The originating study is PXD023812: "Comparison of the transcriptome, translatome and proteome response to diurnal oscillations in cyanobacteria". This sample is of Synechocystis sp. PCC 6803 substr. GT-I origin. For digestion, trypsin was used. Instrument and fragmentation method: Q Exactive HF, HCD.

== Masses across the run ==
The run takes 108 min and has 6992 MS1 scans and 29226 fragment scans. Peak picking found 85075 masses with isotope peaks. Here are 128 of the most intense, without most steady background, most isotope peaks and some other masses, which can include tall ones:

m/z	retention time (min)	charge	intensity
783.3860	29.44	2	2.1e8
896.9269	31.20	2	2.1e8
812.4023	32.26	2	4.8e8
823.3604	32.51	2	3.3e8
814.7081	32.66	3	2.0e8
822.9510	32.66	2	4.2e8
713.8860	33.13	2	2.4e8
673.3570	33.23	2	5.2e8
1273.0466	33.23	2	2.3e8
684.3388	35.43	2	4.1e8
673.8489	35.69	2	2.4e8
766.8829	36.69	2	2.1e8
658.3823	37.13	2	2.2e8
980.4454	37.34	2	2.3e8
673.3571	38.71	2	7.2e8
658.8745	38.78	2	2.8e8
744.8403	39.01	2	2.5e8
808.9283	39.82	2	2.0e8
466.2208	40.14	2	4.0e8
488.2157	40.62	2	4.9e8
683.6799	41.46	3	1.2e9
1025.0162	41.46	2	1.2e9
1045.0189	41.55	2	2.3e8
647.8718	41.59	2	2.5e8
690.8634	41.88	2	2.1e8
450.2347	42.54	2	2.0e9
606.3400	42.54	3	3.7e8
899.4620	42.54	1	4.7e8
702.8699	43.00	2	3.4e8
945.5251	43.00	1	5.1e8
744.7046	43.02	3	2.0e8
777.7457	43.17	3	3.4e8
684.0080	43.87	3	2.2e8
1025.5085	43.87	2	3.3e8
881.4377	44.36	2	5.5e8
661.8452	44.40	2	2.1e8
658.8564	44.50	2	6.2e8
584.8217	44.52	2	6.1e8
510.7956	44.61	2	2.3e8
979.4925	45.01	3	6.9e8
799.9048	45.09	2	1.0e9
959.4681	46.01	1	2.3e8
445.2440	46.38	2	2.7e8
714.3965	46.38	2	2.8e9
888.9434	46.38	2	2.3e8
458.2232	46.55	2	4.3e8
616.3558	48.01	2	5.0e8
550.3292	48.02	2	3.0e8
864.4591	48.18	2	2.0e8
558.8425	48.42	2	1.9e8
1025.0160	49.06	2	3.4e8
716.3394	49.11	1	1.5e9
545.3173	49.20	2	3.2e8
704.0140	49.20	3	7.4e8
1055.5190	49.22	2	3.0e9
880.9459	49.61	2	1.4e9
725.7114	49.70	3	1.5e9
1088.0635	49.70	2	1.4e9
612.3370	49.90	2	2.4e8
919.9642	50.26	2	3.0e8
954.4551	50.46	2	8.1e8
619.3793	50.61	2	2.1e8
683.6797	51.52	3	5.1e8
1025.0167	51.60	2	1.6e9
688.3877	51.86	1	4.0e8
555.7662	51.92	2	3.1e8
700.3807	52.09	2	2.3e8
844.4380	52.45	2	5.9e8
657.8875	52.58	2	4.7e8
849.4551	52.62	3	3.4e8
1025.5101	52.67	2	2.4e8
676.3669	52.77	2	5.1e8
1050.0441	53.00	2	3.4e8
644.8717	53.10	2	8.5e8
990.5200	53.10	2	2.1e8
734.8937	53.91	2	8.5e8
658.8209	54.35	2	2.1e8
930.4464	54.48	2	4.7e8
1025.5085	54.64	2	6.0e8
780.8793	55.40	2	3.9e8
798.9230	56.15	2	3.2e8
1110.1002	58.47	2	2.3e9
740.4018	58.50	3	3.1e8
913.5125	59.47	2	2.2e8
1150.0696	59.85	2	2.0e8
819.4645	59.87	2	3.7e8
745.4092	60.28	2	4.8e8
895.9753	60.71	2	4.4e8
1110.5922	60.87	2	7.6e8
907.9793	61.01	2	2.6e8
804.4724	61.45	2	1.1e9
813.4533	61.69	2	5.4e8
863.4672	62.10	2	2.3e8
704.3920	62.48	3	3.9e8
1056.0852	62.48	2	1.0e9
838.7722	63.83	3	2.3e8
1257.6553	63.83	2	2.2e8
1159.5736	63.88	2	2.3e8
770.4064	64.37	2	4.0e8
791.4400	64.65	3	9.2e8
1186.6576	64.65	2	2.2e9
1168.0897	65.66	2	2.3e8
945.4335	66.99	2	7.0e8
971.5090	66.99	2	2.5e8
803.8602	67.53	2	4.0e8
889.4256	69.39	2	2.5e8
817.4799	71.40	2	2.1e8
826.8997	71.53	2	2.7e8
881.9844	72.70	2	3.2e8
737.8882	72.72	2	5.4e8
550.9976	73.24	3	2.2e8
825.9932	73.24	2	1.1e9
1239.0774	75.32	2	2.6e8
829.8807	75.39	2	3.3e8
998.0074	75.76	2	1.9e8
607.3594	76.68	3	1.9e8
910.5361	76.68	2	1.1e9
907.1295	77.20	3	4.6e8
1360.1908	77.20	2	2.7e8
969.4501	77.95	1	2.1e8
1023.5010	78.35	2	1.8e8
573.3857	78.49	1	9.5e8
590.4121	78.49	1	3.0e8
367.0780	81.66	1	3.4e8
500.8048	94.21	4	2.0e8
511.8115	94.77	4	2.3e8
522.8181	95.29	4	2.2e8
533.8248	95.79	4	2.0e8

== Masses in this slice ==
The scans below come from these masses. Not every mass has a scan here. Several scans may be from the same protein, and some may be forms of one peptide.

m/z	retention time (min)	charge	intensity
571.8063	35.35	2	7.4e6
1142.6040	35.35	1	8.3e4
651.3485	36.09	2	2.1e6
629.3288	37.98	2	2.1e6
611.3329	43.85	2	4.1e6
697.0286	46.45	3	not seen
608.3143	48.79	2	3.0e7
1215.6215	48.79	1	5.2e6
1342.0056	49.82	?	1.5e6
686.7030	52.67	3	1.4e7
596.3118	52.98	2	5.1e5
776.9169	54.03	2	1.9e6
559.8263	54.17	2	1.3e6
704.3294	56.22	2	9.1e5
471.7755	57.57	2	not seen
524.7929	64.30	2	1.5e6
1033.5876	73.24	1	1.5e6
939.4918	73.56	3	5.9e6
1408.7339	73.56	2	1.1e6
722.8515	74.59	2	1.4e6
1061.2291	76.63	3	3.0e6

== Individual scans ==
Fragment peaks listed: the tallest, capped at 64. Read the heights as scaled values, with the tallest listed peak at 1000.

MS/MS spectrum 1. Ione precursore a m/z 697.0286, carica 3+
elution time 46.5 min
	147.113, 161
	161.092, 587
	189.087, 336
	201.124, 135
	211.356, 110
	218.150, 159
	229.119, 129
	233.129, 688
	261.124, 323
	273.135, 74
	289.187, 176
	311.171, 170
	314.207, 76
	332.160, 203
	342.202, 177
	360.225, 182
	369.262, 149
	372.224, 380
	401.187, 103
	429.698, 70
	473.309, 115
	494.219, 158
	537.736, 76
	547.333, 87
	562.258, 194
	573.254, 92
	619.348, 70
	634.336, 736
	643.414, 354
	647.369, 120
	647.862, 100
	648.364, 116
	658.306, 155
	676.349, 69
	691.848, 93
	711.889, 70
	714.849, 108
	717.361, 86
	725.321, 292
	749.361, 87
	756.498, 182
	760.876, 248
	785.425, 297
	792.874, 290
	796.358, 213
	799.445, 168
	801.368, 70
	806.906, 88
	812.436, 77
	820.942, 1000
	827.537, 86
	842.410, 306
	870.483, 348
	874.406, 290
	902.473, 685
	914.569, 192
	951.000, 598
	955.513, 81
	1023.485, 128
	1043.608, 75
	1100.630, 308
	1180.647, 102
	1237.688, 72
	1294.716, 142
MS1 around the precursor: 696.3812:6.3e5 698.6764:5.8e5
Assigned peaks:
y(1) 147.113
y(2) 218.150
y(3) 289.187
y(4) 360.225
y(5) 473.309
y(7) 643.414
y(8) 756.498
y(9) 827.537
y(10) 914.569
y(11) 1043.608
y(12) 1100.630
y(13) 1237.688
y(13)²⁺ 619.348
y(14) 1294.716
y(14)²⁺ 647.862
y(15)²⁺ 711.889
y(16)²⁺ 785.425
y(17)²⁺ 820.942
y(18)²⁺ 902.473
y(19)²⁺ 951.000
y(19)³⁺ 634.336
b(2) 189.087
y(2)-NH3 201.124
y(17)-NH3²⁺ 812.436
a(2) 161.092
int(PY-CO) 233.129
int(PY) 261.124
int(PYA) 332.160
y(14)²⁺ isotope 648.364
Matches: {"TSPYAFQGHGESALGLLAAAK": "99%"}
Source protein: Carboxysome formation protein (ccmA, P72864)

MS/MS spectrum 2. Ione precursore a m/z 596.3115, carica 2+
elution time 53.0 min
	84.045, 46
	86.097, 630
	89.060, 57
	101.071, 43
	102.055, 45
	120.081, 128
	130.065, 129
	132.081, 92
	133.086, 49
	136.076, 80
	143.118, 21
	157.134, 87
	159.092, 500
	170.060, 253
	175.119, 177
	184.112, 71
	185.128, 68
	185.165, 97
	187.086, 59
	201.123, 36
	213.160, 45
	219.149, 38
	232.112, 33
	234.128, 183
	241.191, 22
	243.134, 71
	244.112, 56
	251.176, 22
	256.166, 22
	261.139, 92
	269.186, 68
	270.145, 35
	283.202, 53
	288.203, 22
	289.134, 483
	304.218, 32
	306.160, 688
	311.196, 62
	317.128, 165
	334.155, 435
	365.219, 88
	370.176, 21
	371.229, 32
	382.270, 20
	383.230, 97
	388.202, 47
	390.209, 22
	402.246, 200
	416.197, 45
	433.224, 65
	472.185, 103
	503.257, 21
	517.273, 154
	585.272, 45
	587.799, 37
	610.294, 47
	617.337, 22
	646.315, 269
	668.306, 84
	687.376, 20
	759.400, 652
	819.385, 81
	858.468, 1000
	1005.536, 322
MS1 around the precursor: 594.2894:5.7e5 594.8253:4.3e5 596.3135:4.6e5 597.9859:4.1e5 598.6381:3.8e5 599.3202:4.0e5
Assigned peaks:
y(1) 175.119
y(2) 288.203
y(3) 402.246
y(4) 517.273
y(5) 646.315
y(6) 759.400
y(7) 858.468
y(8) 1005.536
b(2) 334.155
b(3) 433.224
a(2) 306.160
precursor-NH3²⁺ 587.799
int(VL-CO) 185.165
int(VL) 213.160
int(LE) 243.134
imm(E-H2O) 84.045
imm(L/I) 86.097
imm(E) 102.055
imm(F) 120.081
imm(W) 159.092
Matches: {"WFVLEDNLR": "99%"}
Source protein: Uncharacterized protein sll0335 (sll0335, Q55587)

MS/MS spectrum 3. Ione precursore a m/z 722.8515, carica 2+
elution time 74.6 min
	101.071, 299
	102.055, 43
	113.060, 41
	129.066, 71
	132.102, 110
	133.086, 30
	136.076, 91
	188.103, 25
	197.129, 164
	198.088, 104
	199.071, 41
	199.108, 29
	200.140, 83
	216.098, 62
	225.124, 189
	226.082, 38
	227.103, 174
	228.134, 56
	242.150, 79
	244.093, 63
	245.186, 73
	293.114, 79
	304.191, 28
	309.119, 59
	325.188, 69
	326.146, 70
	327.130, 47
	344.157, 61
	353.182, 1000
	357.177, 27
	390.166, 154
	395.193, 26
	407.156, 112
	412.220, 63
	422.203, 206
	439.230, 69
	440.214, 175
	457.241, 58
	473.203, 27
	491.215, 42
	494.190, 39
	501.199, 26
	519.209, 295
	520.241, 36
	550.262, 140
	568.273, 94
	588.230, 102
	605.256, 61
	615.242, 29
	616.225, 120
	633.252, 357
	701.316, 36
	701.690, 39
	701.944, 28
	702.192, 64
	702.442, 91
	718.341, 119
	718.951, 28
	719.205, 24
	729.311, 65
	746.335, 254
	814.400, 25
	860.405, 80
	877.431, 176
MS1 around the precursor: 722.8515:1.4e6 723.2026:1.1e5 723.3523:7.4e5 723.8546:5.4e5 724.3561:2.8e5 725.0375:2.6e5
Assigned peaks:
y(1) 132.102
y(2) 245.186
y(7) 877.431
b(2) 225.124
b(3) 353.182
b(4) 440.214
b(5) 568.273
y(7)-NH3 860.405
b(4)-H2O 422.203
b(5)-H2O 550.262
a(2) 197.129
a(3) 325.188
a(4) 412.220
int(QSQ-H2O) 326.146
int(QSQ) 344.157
int(ENL) 357.177
int(PEY) 390.166
int(YEN) 407.156
int(LQSQ) 457.241
int(PEYE) 519.209
int(YENL) 520.241
int(PEYEN) 633.252
int(PEYENL) 746.335
imm(Q) 101.071
imm(E) 102.055
imm(Y) 136.076
Matches: {"(-17.03)-QLQSQPEYENLL": "99%"}
Source protein: mannose-1-phosphate guanylyltransferase (rfbM, P74172)

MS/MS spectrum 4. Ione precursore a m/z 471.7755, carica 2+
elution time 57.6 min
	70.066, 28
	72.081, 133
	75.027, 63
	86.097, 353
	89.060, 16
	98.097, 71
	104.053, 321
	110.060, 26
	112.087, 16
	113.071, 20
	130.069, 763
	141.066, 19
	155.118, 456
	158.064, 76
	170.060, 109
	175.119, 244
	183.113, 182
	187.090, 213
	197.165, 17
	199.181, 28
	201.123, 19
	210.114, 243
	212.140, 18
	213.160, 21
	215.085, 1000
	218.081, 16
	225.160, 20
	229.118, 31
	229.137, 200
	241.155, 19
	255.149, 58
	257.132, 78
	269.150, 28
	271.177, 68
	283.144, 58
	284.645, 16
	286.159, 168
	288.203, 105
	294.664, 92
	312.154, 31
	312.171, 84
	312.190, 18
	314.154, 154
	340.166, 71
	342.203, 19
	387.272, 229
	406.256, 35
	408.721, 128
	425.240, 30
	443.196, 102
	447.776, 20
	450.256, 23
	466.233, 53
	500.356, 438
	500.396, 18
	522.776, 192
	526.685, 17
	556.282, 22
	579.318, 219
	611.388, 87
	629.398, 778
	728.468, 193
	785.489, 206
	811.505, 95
Assigned peaks:
y(1) 175.119
y(2) 288.203
y(3) 387.272
y(4) 500.356
y(5) 629.398
y(6) 728.468
y(7) 785.489
b(1) 158.064
b(2) 215.085
b(3) 314.154
b(4) 443.196
b(5) 556.282
y(2)-NH3 271.177
y(5)-H2O 611.388
a(1) 130.069
a(2) 187.090
a(3) 286.159
int(VE-CO) 201.123
int(LV) 213.160
int(VE) 229.118
int(VEL) 342.203
imm(V) 72.081
imm(L/I) 86.097
imm(M) 104.053
imm(R-NH3) 112.087
Matches: {"(+26.02)-MGVELVLR": "85%"}
Source protein: Slr1600 protein (slr1600, P72985)

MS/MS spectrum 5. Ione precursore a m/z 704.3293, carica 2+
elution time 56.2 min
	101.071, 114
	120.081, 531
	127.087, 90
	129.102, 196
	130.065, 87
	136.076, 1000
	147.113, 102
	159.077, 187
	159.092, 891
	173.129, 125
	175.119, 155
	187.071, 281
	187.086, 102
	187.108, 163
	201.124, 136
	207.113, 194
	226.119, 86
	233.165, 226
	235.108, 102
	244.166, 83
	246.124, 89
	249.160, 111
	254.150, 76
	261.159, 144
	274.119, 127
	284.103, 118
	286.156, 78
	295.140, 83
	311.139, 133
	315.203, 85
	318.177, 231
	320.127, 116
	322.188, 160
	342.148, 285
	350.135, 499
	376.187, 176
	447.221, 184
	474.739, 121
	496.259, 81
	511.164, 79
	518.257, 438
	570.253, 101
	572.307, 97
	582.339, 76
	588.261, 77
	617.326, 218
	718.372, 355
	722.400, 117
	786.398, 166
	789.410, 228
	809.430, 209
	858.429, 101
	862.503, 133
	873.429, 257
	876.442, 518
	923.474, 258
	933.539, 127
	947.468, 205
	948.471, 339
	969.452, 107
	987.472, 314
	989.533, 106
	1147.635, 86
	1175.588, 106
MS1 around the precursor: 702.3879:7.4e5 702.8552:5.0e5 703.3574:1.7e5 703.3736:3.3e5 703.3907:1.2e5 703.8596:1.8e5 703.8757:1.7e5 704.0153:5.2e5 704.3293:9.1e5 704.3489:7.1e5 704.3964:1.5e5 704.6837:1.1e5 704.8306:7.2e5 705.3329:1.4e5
Assigned peaks:
y(1) 175.119
y(2) 322.188
y(4) 582.339
y(6) 786.398
y(7) 873.429
y(8) 987.472
b(2) 235.108
y(6)-CH4SO 722.400
y(7)-CH4SO 809.430
y(8)-CH4SO 923.474
a(2) 207.113
imm(F) 120.081
imm(W) 159.092
Matches: {"FSWNSGM(+15.99)FIFR": "99%"}
Source protein: mannose-1-phosphate guanylyltransferase (rfbM, P74172)
Likely also present: GEYLSGSQLDALSATVAEGNK, charge 3, m/z 704.01; its peaks: y(1) 147.113, b(2) 187.071, y(3) 318.177, b(3) 350.135, y(4) 447.221, y(5) 518.257, y(6) 617.326, y(7) 718.372, y(8) 789.410, y(9) 876.442, y(10) 989.533, y(12) 1175.588

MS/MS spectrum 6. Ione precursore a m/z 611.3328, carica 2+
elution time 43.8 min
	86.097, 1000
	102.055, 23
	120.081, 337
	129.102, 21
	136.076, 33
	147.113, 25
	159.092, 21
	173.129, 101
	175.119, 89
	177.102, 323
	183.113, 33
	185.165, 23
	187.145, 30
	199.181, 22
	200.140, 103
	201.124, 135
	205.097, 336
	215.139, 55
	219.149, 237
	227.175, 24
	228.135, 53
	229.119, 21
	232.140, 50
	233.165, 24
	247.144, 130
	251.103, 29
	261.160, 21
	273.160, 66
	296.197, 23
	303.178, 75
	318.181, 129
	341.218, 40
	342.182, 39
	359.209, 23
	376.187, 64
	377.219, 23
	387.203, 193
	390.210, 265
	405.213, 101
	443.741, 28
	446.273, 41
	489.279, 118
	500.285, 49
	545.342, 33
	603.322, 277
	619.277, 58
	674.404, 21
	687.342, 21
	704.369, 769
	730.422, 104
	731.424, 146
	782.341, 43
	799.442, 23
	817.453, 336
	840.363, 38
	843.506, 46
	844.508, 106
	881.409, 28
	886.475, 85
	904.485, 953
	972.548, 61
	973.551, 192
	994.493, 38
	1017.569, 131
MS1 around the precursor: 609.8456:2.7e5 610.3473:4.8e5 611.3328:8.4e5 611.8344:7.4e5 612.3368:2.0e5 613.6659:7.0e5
Assigned peaks:
y(1) 175.119
y(2) 232.140
y(3) 303.178
y(4) 390.210
y(5) 489.279
y(6) 603.322
y(7) 704.369
y(8) 817.453
y(9) 904.485
y(10) 1017.569
b(2) 205.097
b(3) 318.181
b(4) 405.213
y(7)-NH3 687.342
y(8)-H2O 799.442
y(9)-H2O 886.475
y(9)-H2O²⁺ 443.741
b(4)-H2O 387.203
b(5)-H2O 500.285
a(2) 177.102
a(4) 377.219
int(IS-CO) 173.129
int(IS-H2O) 183.113
int(LT-CO) 187.145
int(IS) 201.124
int(LT) 215.139
int(FI-CO) 233.165
int(FI) 261.160
imm(L/I) 86.097
imm(F) 120.081
Matches: {"GFISLTNVSAGR": "99%"}
Source protein: Slr1385 protein (slr1385, P73168)
Likely also present: FVELGQVSAIR, charge 2, m/z 609.85; its peaks: b(2) 247.144, b(3) 376.187, y(4) 446.273, y(5) 545.342, y(7) 730.422, y(8) 843.506, y(9) 972.548

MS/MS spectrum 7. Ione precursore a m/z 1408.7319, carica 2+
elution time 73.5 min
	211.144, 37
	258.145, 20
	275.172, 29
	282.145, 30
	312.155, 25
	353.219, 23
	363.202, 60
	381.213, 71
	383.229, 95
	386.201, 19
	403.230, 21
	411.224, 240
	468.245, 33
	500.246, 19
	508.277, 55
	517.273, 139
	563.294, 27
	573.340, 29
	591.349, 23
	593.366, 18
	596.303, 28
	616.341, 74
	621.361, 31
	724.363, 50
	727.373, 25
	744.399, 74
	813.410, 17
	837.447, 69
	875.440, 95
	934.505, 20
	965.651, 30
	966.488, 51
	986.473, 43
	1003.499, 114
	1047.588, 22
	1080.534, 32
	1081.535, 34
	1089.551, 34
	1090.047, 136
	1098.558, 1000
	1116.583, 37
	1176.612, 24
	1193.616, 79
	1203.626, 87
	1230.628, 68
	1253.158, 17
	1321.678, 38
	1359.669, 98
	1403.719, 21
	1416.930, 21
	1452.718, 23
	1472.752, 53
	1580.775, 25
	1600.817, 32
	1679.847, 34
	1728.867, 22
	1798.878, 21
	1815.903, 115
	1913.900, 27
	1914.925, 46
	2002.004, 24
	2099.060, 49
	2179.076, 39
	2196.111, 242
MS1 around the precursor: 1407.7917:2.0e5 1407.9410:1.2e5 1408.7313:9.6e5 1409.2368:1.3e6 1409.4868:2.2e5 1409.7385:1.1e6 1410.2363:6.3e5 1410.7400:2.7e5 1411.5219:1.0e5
Assigned peaks:
y(2) 275.172
y(3) 403.230
y(4) 517.273
y(5) 616.341
y(6) 744.399
y(7) 875.440
y(8) 1003.499
y(9) 1116.583
y(10) 1230.628
y(11) 1359.669
y(12) 1472.752
y(13) 1600.817
y(14) 1728.867
y(15) 1815.903
y(17) 2002.004
y(18) 2099.060
y(19) 2196.111
y(19)²⁺ 1098.558
y(21)²⁺ 1203.626
y(22)²⁺ 1253.158
b(3) 312.155
b(4) 411.224
b(5) 508.277
b(6) 621.361
y(2)-NH3 258.145
y(3)-NH3 386.201
y(4)-NH3 500.246
y(6)-NH3 727.373
y(8)-NH3 986.473
y(15)-NH3 1798.878
y(19)-NH3 2179.076
y(19)-H2O²⁺ 1089.551
y(19)-NH3²⁺ 1090.047
a(4) 383.229
a(6) 593.366
int(PL) 211.144
int(PPS) 282.145
int(PPSV) 381.213
int(PPSVS) 468.245
int(PLPPSV) 591.349
int(PPSVSQ) 596.303
Matches: {"(-17.03)-QSLVPLPPSVSQQIENIQMQVNQQK": "99%"}
Source protein: Slr1600 protein (slr1600, P72985)

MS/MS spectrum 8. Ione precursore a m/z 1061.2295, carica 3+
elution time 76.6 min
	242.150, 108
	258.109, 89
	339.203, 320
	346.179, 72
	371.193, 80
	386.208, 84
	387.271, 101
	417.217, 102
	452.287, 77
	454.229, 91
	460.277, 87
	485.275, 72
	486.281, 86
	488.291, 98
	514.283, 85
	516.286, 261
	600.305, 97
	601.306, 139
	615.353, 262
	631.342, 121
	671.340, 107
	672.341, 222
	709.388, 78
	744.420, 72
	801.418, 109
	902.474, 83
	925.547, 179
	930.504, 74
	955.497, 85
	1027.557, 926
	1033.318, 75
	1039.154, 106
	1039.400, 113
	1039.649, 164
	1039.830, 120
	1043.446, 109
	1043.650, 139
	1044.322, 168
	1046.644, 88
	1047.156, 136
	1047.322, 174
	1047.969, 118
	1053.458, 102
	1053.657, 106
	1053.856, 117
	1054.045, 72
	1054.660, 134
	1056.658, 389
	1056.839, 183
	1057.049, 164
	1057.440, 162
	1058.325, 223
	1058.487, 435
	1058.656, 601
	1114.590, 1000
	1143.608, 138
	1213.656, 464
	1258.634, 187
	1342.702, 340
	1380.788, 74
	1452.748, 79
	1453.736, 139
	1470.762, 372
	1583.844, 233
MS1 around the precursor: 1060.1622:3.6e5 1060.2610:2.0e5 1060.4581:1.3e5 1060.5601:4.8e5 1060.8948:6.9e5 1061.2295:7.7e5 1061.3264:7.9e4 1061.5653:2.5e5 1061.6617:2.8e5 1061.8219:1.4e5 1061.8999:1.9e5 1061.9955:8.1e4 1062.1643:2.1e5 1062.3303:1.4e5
Assigned peaks:
y(3) 387.271
y(5) 631.342
y(6) 744.420
y(7) 930.504
y(8) 1027.557
y(8)²⁺ 514.283
y(9) 1114.590
y(10) 1213.656
y(11) 1342.702
y(12) 1470.762
y(13) 1583.844
b(3) 346.179
b(5) 516.286
b(6) 615.353
b(8) 801.418
b(12) 1143.608
b(13) 1258.634
y(4)-NH3 485.275
y(12)-H2O 1452.748
y(12)-NH3 1453.736
b(4)-CH4SO 339.203
b(5)-CH4SO 452.287
b(10)-H2O 955.497
a(5) 488.291
int(LQ) 242.150
int(QE) 258.109
int(IQE) 371.193
int(VM(+15.99)GL) 417.217
int(DPLQ) 454.229
int(PLQIQE) 709.388
Matches: {"VVM(+15.99)GLVGETAGLDPLQIQEVSPWIEDVLR at M+2": "99%"}
Source protein: Carboxysome formation protein (ccmA, P72864)

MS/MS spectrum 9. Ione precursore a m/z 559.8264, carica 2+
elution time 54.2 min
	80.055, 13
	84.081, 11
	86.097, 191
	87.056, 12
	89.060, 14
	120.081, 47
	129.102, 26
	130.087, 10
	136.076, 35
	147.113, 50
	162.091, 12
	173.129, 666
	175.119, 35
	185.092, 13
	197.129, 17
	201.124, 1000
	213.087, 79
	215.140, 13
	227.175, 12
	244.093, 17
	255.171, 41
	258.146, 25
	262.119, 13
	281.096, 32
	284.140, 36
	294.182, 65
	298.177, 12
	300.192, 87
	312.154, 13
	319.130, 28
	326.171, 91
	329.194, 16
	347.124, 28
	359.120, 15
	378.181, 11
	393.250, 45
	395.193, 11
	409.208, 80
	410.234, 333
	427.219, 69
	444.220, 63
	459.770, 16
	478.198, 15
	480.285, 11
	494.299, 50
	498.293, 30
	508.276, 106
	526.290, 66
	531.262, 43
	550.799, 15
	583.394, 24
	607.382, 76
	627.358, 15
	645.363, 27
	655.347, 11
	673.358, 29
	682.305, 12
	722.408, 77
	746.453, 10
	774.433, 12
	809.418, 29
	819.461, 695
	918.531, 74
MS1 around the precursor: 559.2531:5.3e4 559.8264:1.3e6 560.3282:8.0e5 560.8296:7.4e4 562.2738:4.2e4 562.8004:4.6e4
Assigned peaks:
y(1) 147.113
y(2) 294.182
y(3) 393.250
y(4) 494.299
y(5) 607.382
y(6) 722.408
y(7) 819.461
y(7)²⁺ 410.234
y(8) 918.531
y(8)²⁺ 459.770
b(2) 201.124
b(3) 300.192
y(1)-H2O 129.102
y(1)-NH3 130.087
a(2) 173.129
int(PD-CO) 185.092
int(VP) 197.129
int(PD) 213.087
int(IT) 215.140
int(VPD) 312.154
int(PDI) 326.171
int(PDIT) 427.219
int(PDITV) 526.290
int(PDITVF) 673.358
imm(K-NH3) 84.081
imm(L/I) 86.097
imm(F) 120.081
Matches: {"SLVPDITVFK": "99%"}
Source protein: Sll1956 protein (sll1956, P73813)

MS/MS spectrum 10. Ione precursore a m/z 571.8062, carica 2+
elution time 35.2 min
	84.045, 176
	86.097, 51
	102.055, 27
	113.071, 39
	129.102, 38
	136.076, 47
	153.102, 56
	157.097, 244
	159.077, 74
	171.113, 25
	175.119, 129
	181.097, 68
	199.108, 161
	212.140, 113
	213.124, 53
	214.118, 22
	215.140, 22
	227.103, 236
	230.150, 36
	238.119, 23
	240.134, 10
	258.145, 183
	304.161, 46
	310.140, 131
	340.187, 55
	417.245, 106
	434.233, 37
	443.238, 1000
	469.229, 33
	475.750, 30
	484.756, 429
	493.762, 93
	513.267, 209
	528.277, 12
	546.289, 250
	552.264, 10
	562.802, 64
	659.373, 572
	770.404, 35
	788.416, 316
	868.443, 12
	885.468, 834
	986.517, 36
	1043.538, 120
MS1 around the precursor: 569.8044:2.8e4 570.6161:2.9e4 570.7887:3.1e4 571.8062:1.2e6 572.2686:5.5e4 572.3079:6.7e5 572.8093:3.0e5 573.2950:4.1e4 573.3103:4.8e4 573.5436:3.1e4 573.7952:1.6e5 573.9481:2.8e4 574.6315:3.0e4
Assigned peaks:
y(1) 175.119
y(2) 304.161
y(3) 417.245
y(4) 546.289
y(5) 659.373
y(6) 788.416
y(7) 885.468
y(7)²⁺ 443.238
y(8) 986.517
y(8)²⁺ 493.762
y(9) 1043.538
b(2) 157.097
b(3) 258.145
y(4)-H2O 528.277
y(6)-H2O 770.404
y(7)-NH3 868.443
y(7)-H2O²⁺ 434.233
y(8)-H2O²⁺ 484.756
y(9)-H2O²⁺ 513.267
b(3)-H2O 240.134
a(2) 129.102
a(3) 230.150
precursor-H2O²⁺ 562.802
int(GT) 159.077
int(TP-CO) 171.113
int(TP-H2O) 181.097
int(TP) 199.108
int(PE) 227.103
int(PEI) 340.187
int(PEIE) 469.229
imm(E-H2O) 84.045
imm(L/I) 86.097
imm(E) 102.055
Matches: {"VGTPEIEIER": "99%"}
Source protein: Carboxysome formation protein (ccmA, P72864)

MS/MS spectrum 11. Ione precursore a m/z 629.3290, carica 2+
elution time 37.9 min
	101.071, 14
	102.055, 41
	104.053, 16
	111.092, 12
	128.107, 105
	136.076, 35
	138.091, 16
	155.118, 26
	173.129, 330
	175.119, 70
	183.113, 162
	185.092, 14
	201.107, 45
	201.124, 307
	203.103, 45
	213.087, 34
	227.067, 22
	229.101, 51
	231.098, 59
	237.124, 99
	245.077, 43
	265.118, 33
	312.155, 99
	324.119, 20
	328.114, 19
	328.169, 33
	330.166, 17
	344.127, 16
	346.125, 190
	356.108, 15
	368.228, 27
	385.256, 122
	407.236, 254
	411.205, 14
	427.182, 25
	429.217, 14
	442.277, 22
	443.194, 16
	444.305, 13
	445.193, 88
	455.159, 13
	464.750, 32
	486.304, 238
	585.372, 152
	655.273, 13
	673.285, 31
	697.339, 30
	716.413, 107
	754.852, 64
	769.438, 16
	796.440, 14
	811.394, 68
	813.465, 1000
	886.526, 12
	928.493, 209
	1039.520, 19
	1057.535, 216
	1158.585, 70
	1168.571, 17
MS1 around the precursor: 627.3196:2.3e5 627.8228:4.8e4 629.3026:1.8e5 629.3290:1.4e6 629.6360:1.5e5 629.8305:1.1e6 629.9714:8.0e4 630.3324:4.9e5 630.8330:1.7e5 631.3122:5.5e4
Assigned peaks:
y(1) 175.119
y(3) 385.256
y(4) 486.304
y(5) 585.372
y(6) 716.413
y(7) 813.465
y(7)²⁺ 407.236
y(8) 928.493
y(8)²⁺ 464.750
y(9) 1057.535
y(10) 1158.585
b(2) 201.124
b(3) 330.166
b(4) 445.193
b(6) 673.285
y(3)-NH3 368.228
y(7)-NH3 796.440
y(9)-H2O 1039.520
b(2)-H2O 183.113
b(3)-H2O 312.155
b(4)-H2O 427.182
b(6)-H2O 655.273
a(2) 173.129
int(DP-CO) 185.092
int(PM-CO) 201.107
int(TE-CO) 203.103
int(DP) 213.087
int(ED-H2O) 227.067
int(PM) 229.101
int(TE) 231.098
int(ED) 245.077
int(TED-H2O) 328.114
int(PMV) 328.169
int(DPM) 344.127
int(TED) 346.125
int(PMVT) 429.217
int(DPMV) 443.194
imm(E) 102.055
imm(M) 104.053
Matches: {"VTEDPMVTPLR": "99%"}
Source protein: NAD(P)H-quinone oxidoreductase subunit I (ndhI, P26525)

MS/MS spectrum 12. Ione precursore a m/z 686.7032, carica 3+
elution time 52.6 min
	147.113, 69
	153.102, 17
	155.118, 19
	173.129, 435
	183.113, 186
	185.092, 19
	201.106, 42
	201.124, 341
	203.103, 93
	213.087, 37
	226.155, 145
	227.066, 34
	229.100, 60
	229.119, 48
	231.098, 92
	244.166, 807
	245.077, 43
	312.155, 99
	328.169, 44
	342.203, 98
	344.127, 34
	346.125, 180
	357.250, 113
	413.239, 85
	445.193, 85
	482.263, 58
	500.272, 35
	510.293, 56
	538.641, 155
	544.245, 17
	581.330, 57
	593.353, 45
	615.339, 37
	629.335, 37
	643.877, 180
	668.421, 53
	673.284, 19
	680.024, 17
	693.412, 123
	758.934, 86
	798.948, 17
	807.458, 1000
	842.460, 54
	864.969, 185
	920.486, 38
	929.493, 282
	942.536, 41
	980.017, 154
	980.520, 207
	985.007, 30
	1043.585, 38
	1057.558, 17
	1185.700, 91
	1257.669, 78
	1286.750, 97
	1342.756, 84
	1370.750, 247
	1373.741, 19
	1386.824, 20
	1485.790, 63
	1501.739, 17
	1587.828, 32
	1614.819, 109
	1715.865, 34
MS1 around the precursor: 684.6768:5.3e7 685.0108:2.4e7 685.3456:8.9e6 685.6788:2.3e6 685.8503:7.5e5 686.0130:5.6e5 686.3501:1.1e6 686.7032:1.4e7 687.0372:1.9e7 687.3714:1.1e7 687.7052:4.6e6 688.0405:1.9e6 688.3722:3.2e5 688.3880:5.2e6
Relative to scan 11, the neutral mass is about 800.44 Da heavier. Shared peaks include that scan's b(2), b(4) and b(6). Shifted by that mass, divided by the ion's charge: that scan's y(3) to 1185.700 (y(10) here), y(4) to 1286.750 (y(11) here), y(7)²⁺ to 807.458 (y(14)²⁺ here), y(8)²⁺ to 864.969 (y(15)²⁺ here).
Assigned peaks:
y(1) 147.113
y(2) 244.166
y(3) 357.250
y(10) 1185.700
y(10)²⁺ 593.353
y(11) 1286.750
y(11)²⁺ 643.877
y(12)²⁺ 693.412
y(13)²⁺ 758.934
y(14)²⁺ 807.458
y(15)²⁺ 864.969
y(16)²⁺ 929.493
y(17)²⁺ 980.017
b(2) 201.124
b(4) 445.193
b(6) 673.284
y(2)-H2O 226.155
y(14)-NH3²⁺ 798.948
y(16)-H2O²⁺ 920.486
b(2)-H2O 183.113
b(3)-H2O 312.155
a(2) 173.129
int(DP-CO) 185.092
int(PM-CO) 201.106
int(TE-CO) 203.103
int(DP) 213.087
int(ED-H2O) 227.066
int(PM) 229.100
int(TE) 231.098
int(ED) 245.077
int(PMV) 328.169
int(DPM) 344.127
int(TED) 346.125
y(17)²⁺ isotope 980.520
Matches: {"VTEDPMVTPLRELGYLPK": "99%"}
Source protein: NAD(P)H-quinone oxidoreductase subunit I (ndhI, P26525)

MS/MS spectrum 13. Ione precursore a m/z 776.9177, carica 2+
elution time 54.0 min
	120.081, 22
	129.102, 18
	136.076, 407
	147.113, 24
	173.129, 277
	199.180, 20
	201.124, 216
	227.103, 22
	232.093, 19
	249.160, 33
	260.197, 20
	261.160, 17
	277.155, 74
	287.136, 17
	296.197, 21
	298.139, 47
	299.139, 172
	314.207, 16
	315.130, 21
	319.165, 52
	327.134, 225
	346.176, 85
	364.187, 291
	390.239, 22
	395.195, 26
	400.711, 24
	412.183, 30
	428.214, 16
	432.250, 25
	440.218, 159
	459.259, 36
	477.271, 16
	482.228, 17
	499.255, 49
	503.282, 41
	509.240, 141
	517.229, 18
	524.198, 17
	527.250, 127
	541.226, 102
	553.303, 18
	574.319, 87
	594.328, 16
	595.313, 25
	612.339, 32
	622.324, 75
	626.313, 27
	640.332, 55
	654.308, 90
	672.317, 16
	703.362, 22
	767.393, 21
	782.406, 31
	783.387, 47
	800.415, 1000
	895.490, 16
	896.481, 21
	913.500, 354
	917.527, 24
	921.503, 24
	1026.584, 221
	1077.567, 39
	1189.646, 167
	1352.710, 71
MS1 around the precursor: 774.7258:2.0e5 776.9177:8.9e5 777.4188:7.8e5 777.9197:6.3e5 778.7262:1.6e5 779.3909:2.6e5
Assigned peaks:
y(1) 147.113
y(2) 260.197
y(4) 503.282
y(5) 574.319
y(6) 703.362
y(7) 800.415
y(7)²⁺ 400.711
y(8) 913.500
y(9) 1026.584
y(10) 1189.646
y(11) 1352.710
b(2) 201.124
b(3) 364.187
b(4) 527.250
b(5) 640.332
y(1)-H2O 129.102
y(7)-H2O 782.406
y(7)-NH3 783.387
y(8)-H2O 895.490
b(3)-H2O 346.176
b(4)-H2O 509.240
b(5)-H2O 622.324
a(2) 173.129
a(4) 499.255
a(5) 612.339
int(PE) 227.103
int(IY-CO) 249.160
int(IY) 277.155
int(PEA) 298.139
int(YY-CO) 299.139
int(EAN) 315.130
int(YY) 327.134
int(YLL) 390.239
int(PEAN) 412.183
int(ANEL) 428.214
int(IYY) 440.218
int(PEANE) 541.226
int(IYYL) 553.303
int(PEANEL) 654.308
imm(Y) 136.076
Matches: {"SIYYLLPEANELK": "99%"}
Source protein: Slr1385 protein (slr1385, P73168)

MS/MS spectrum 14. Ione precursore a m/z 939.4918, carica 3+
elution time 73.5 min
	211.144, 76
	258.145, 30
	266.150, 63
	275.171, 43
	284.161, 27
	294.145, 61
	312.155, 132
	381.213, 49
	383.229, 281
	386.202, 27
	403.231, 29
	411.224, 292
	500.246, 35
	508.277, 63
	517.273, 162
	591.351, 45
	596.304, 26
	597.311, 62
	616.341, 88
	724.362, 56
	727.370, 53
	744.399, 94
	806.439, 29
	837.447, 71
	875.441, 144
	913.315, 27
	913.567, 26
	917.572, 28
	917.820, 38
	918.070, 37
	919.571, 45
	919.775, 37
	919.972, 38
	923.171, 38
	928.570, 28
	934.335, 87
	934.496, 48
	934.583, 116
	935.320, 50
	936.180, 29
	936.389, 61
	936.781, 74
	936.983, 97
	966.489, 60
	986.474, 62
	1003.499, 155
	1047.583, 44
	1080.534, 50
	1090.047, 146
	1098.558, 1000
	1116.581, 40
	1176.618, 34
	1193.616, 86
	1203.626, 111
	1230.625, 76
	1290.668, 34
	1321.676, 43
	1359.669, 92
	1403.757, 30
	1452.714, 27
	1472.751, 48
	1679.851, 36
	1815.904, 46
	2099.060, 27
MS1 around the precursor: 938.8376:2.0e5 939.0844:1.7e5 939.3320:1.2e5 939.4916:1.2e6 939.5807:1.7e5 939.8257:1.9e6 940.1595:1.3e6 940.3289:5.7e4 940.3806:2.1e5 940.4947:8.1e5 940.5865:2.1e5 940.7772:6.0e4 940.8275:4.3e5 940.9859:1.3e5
Same neutral mass as scan 7, at another charge and at about the same time. Shared peaks include that scan's y(9), y(10), y(11), y(12), y(15), y(18), y(19)²⁺ and y(21)²⁺.
Assigned peaks:
y(2) 275.171
y(3) 403.231
y(4) 517.273
y(5) 616.341
y(6) 744.399
y(7) 875.441
y(8) 1003.499
y(9) 1116.581
y(10) 1230.625
y(11) 1359.669
y(12) 1472.751
y(15) 1815.904
y(18) 2099.060
y(19)²⁺ 1098.558
y(21)²⁺ 1203.626
b(3) 312.155
b(4) 411.224
b(5) 508.277
y(2)-NH3 258.145
y(3)-NH3 386.202
y(4)-NH3 500.246
y(6)-NH3 727.370
y(8)-NH3 986.474
y(19)-NH3²⁺ 1090.047
b(3)-H2O 294.145
a(3) 284.161
a(4) 383.229
int(PL) 211.144
int(PPSV) 381.213
int(PLPPSV) 591.351
int(PPSVSQ) 596.304
Matches: {"(-17.03)-QSLVPLPPSVSQQIENIQMQVNQQK": "99%"}
Source protein: Slr1600 protein (slr1600, P72985)

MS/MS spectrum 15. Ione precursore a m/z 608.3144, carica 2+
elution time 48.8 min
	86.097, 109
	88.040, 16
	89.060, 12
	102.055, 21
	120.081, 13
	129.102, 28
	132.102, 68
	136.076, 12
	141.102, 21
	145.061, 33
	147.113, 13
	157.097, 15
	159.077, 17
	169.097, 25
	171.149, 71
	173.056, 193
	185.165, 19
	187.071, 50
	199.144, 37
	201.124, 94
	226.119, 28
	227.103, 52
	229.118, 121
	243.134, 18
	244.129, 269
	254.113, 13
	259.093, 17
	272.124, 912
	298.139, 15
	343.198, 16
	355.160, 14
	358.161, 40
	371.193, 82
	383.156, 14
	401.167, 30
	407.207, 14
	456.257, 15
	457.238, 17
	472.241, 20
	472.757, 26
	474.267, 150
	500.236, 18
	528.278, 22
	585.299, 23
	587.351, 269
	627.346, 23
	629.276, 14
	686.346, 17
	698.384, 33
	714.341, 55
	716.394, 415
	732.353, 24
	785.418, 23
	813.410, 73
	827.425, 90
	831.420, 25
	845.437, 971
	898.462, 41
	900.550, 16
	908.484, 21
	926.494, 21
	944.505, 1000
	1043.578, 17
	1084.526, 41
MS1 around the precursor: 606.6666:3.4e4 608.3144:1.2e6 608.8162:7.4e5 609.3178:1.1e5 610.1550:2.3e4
Assigned peaks:
y(1) 132.102
y(4) 474.267
y(5) 587.351
y(6) 716.394
y(7) 845.437
y(8) 944.505
y(8)²⁺ 472.757
y(9) 1043.578
b(2) 173.056
b(3) 272.124
b(4) 371.193
b(5) 500.236
b(6) 629.276
b(8) 898.462
b(10) 1084.526
y(2)-H2O 243.134
y(4)-H2O 456.257
y(4)-NH3 457.238
y(6)-H2O 698.384
y(7)-H2O 827.425
y(8)-H2O 926.494
b(3)-H2O 254.113
a(1) 88.040
a(2) 145.061
a(3) 244.129
a(4) 343.198
a(5) 472.241
int(GV-CO) 129.102
int(GV) 157.097
int(GE-CO) 159.077
int(VV-CO) 171.149
int(GE) 187.071
int(VV) 199.144
int(VE-CO) 201.124
int(VE) 229.118
int(EE) 259.093
int(VEE) 358.161
int(EEIR) 528.278
imm(L/I) 86.097
imm(E) 102.055
Matches: {"DGVVEEIRGEL": "99%"}
Source protein: Slr1600 protein (slr1600, P72985)

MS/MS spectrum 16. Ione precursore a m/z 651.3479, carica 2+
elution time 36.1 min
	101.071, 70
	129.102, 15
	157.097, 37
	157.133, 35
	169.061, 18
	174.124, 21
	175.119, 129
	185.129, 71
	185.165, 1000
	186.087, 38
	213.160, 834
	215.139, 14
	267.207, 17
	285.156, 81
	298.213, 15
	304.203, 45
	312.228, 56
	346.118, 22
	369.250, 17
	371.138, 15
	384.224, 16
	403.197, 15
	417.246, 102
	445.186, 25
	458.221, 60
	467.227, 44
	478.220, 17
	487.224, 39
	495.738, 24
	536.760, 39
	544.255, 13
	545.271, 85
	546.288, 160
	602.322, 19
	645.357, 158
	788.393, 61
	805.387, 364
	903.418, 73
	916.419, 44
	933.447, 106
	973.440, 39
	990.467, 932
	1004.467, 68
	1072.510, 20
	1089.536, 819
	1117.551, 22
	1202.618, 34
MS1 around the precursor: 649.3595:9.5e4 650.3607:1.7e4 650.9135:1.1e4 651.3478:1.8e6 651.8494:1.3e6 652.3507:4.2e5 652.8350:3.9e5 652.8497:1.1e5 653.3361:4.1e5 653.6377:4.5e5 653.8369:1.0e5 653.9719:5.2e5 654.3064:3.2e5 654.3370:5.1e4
Assigned peaks:
y(1) 175.119
y(3) 417.246
y(4) 546.288
y(5) 645.357
y(6) 805.387
y(6)²⁺ 403.197
y(7) 933.447
y(7)²⁺ 467.227
y(8) 990.467
y(8)²⁺ 495.738
y(9) 1089.536
y(9)²⁺ 545.271
y(10) 1202.618
b(2) 213.160
b(3) 312.228
b(4) 369.250
y(7)-NH3 916.419
y(7)-H2O²⁺ 458.221
y(8)-NH3 973.440
y(8)-NH3²⁺ 487.224
y(9)-NH3 1072.510
y(9)-NH3²⁺ 536.760
a(2) 185.165
int(VG-CO) 129.102
int(VG) 157.097
int(GQ) 186.087
int(VGQ) 285.156
int(GQC(+57.02)) 346.118
int(VGQC(+57.02)) 445.186
imm(Q) 101.071
Matches: {"VIVGQC(+57.02)VELER": "99%"}
Source protein: Sll1892 protein (sll1892, P74107)

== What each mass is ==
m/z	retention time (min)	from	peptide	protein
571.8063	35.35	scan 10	VGTPEIEIER	ccmA
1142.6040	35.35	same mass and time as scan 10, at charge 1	VGTPEIEIER	ccmA
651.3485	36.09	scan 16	VIVGQC(+57.02)VELER	Sll1892 protein (P74107)
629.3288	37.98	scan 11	VTEDPMVTPLR	ndhI
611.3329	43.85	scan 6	GFISLTNVSAGR	Slr1385 protein (P73168)
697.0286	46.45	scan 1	TSPYAFQGHGESALGLLAAAK	ccmA
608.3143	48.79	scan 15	DGVVEEIRGEL	Slr1600 protein (P72985)
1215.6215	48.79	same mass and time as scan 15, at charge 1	DGVVEEIRGEL	Slr1600 protein (P72985)
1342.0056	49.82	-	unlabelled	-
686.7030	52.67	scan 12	VTEDPMVTPLRELGYLPK	ndhI
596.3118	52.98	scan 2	WFVLEDNLR	sll0335
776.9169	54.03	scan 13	SIYYLLPEANELK	Slr1385 protein (P73168)
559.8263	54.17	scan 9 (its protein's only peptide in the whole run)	SLVPDITVFK	Sll1956 protein (P73813) (rests on one peptide)
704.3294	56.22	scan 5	FSWNSGM(+15.99)FIFR	rfbM
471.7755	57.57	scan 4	(+26.02)-MGVELVLR	Slr1600 protein (P72985)
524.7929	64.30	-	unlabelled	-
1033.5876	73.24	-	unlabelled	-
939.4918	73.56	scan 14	(-17.03)-QSLVPLPPSVSQQIENIQMQVNQQK	Slr1600 protein (P72985)
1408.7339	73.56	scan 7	(-17.03)-QSLVPLPPSVSQQIENIQMQVNQQK	Slr1600 protein (P72985)
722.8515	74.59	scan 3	(-17.03)-QLQSQPEYENLL	rfbM
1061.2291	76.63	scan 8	VVM(+15.99)GLVGETAGLDPLQIQEVSPWIEDVLR at M+2	ccmA

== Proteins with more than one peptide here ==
- Scans 1, 8 and 10: 3 peptides of Carboxysome formation protein (ccmA, P72864). These scans cover residues 7-16, 37-65 and 141-161 of its 351 residues.
- Scans 3 and 5: 2 peptides of mannose-1-phosphate guanylyltransferase (rfbM, P74172). These scans cover residues 213-223 and 356-367 of its 367 residues.
- Scans 4, 7, 14 and 15: 3 peptides of Slr1600 protein (slr1600, P72985). These scans cover residues 60-84 and 131-149 of its 149 residues.
- Scans 6 and 13: 2 peptides of Slr1385 protein (slr1385, P73168). These scans cover residues 41-52 and 257-269 of its 322 residues.
- Scans 11 and 12: 2 peptides of NAD(P)H-quinone oxidoreductase subunit I (ndhI, P26525). These scans cover residues 150-167 of its 193 residues.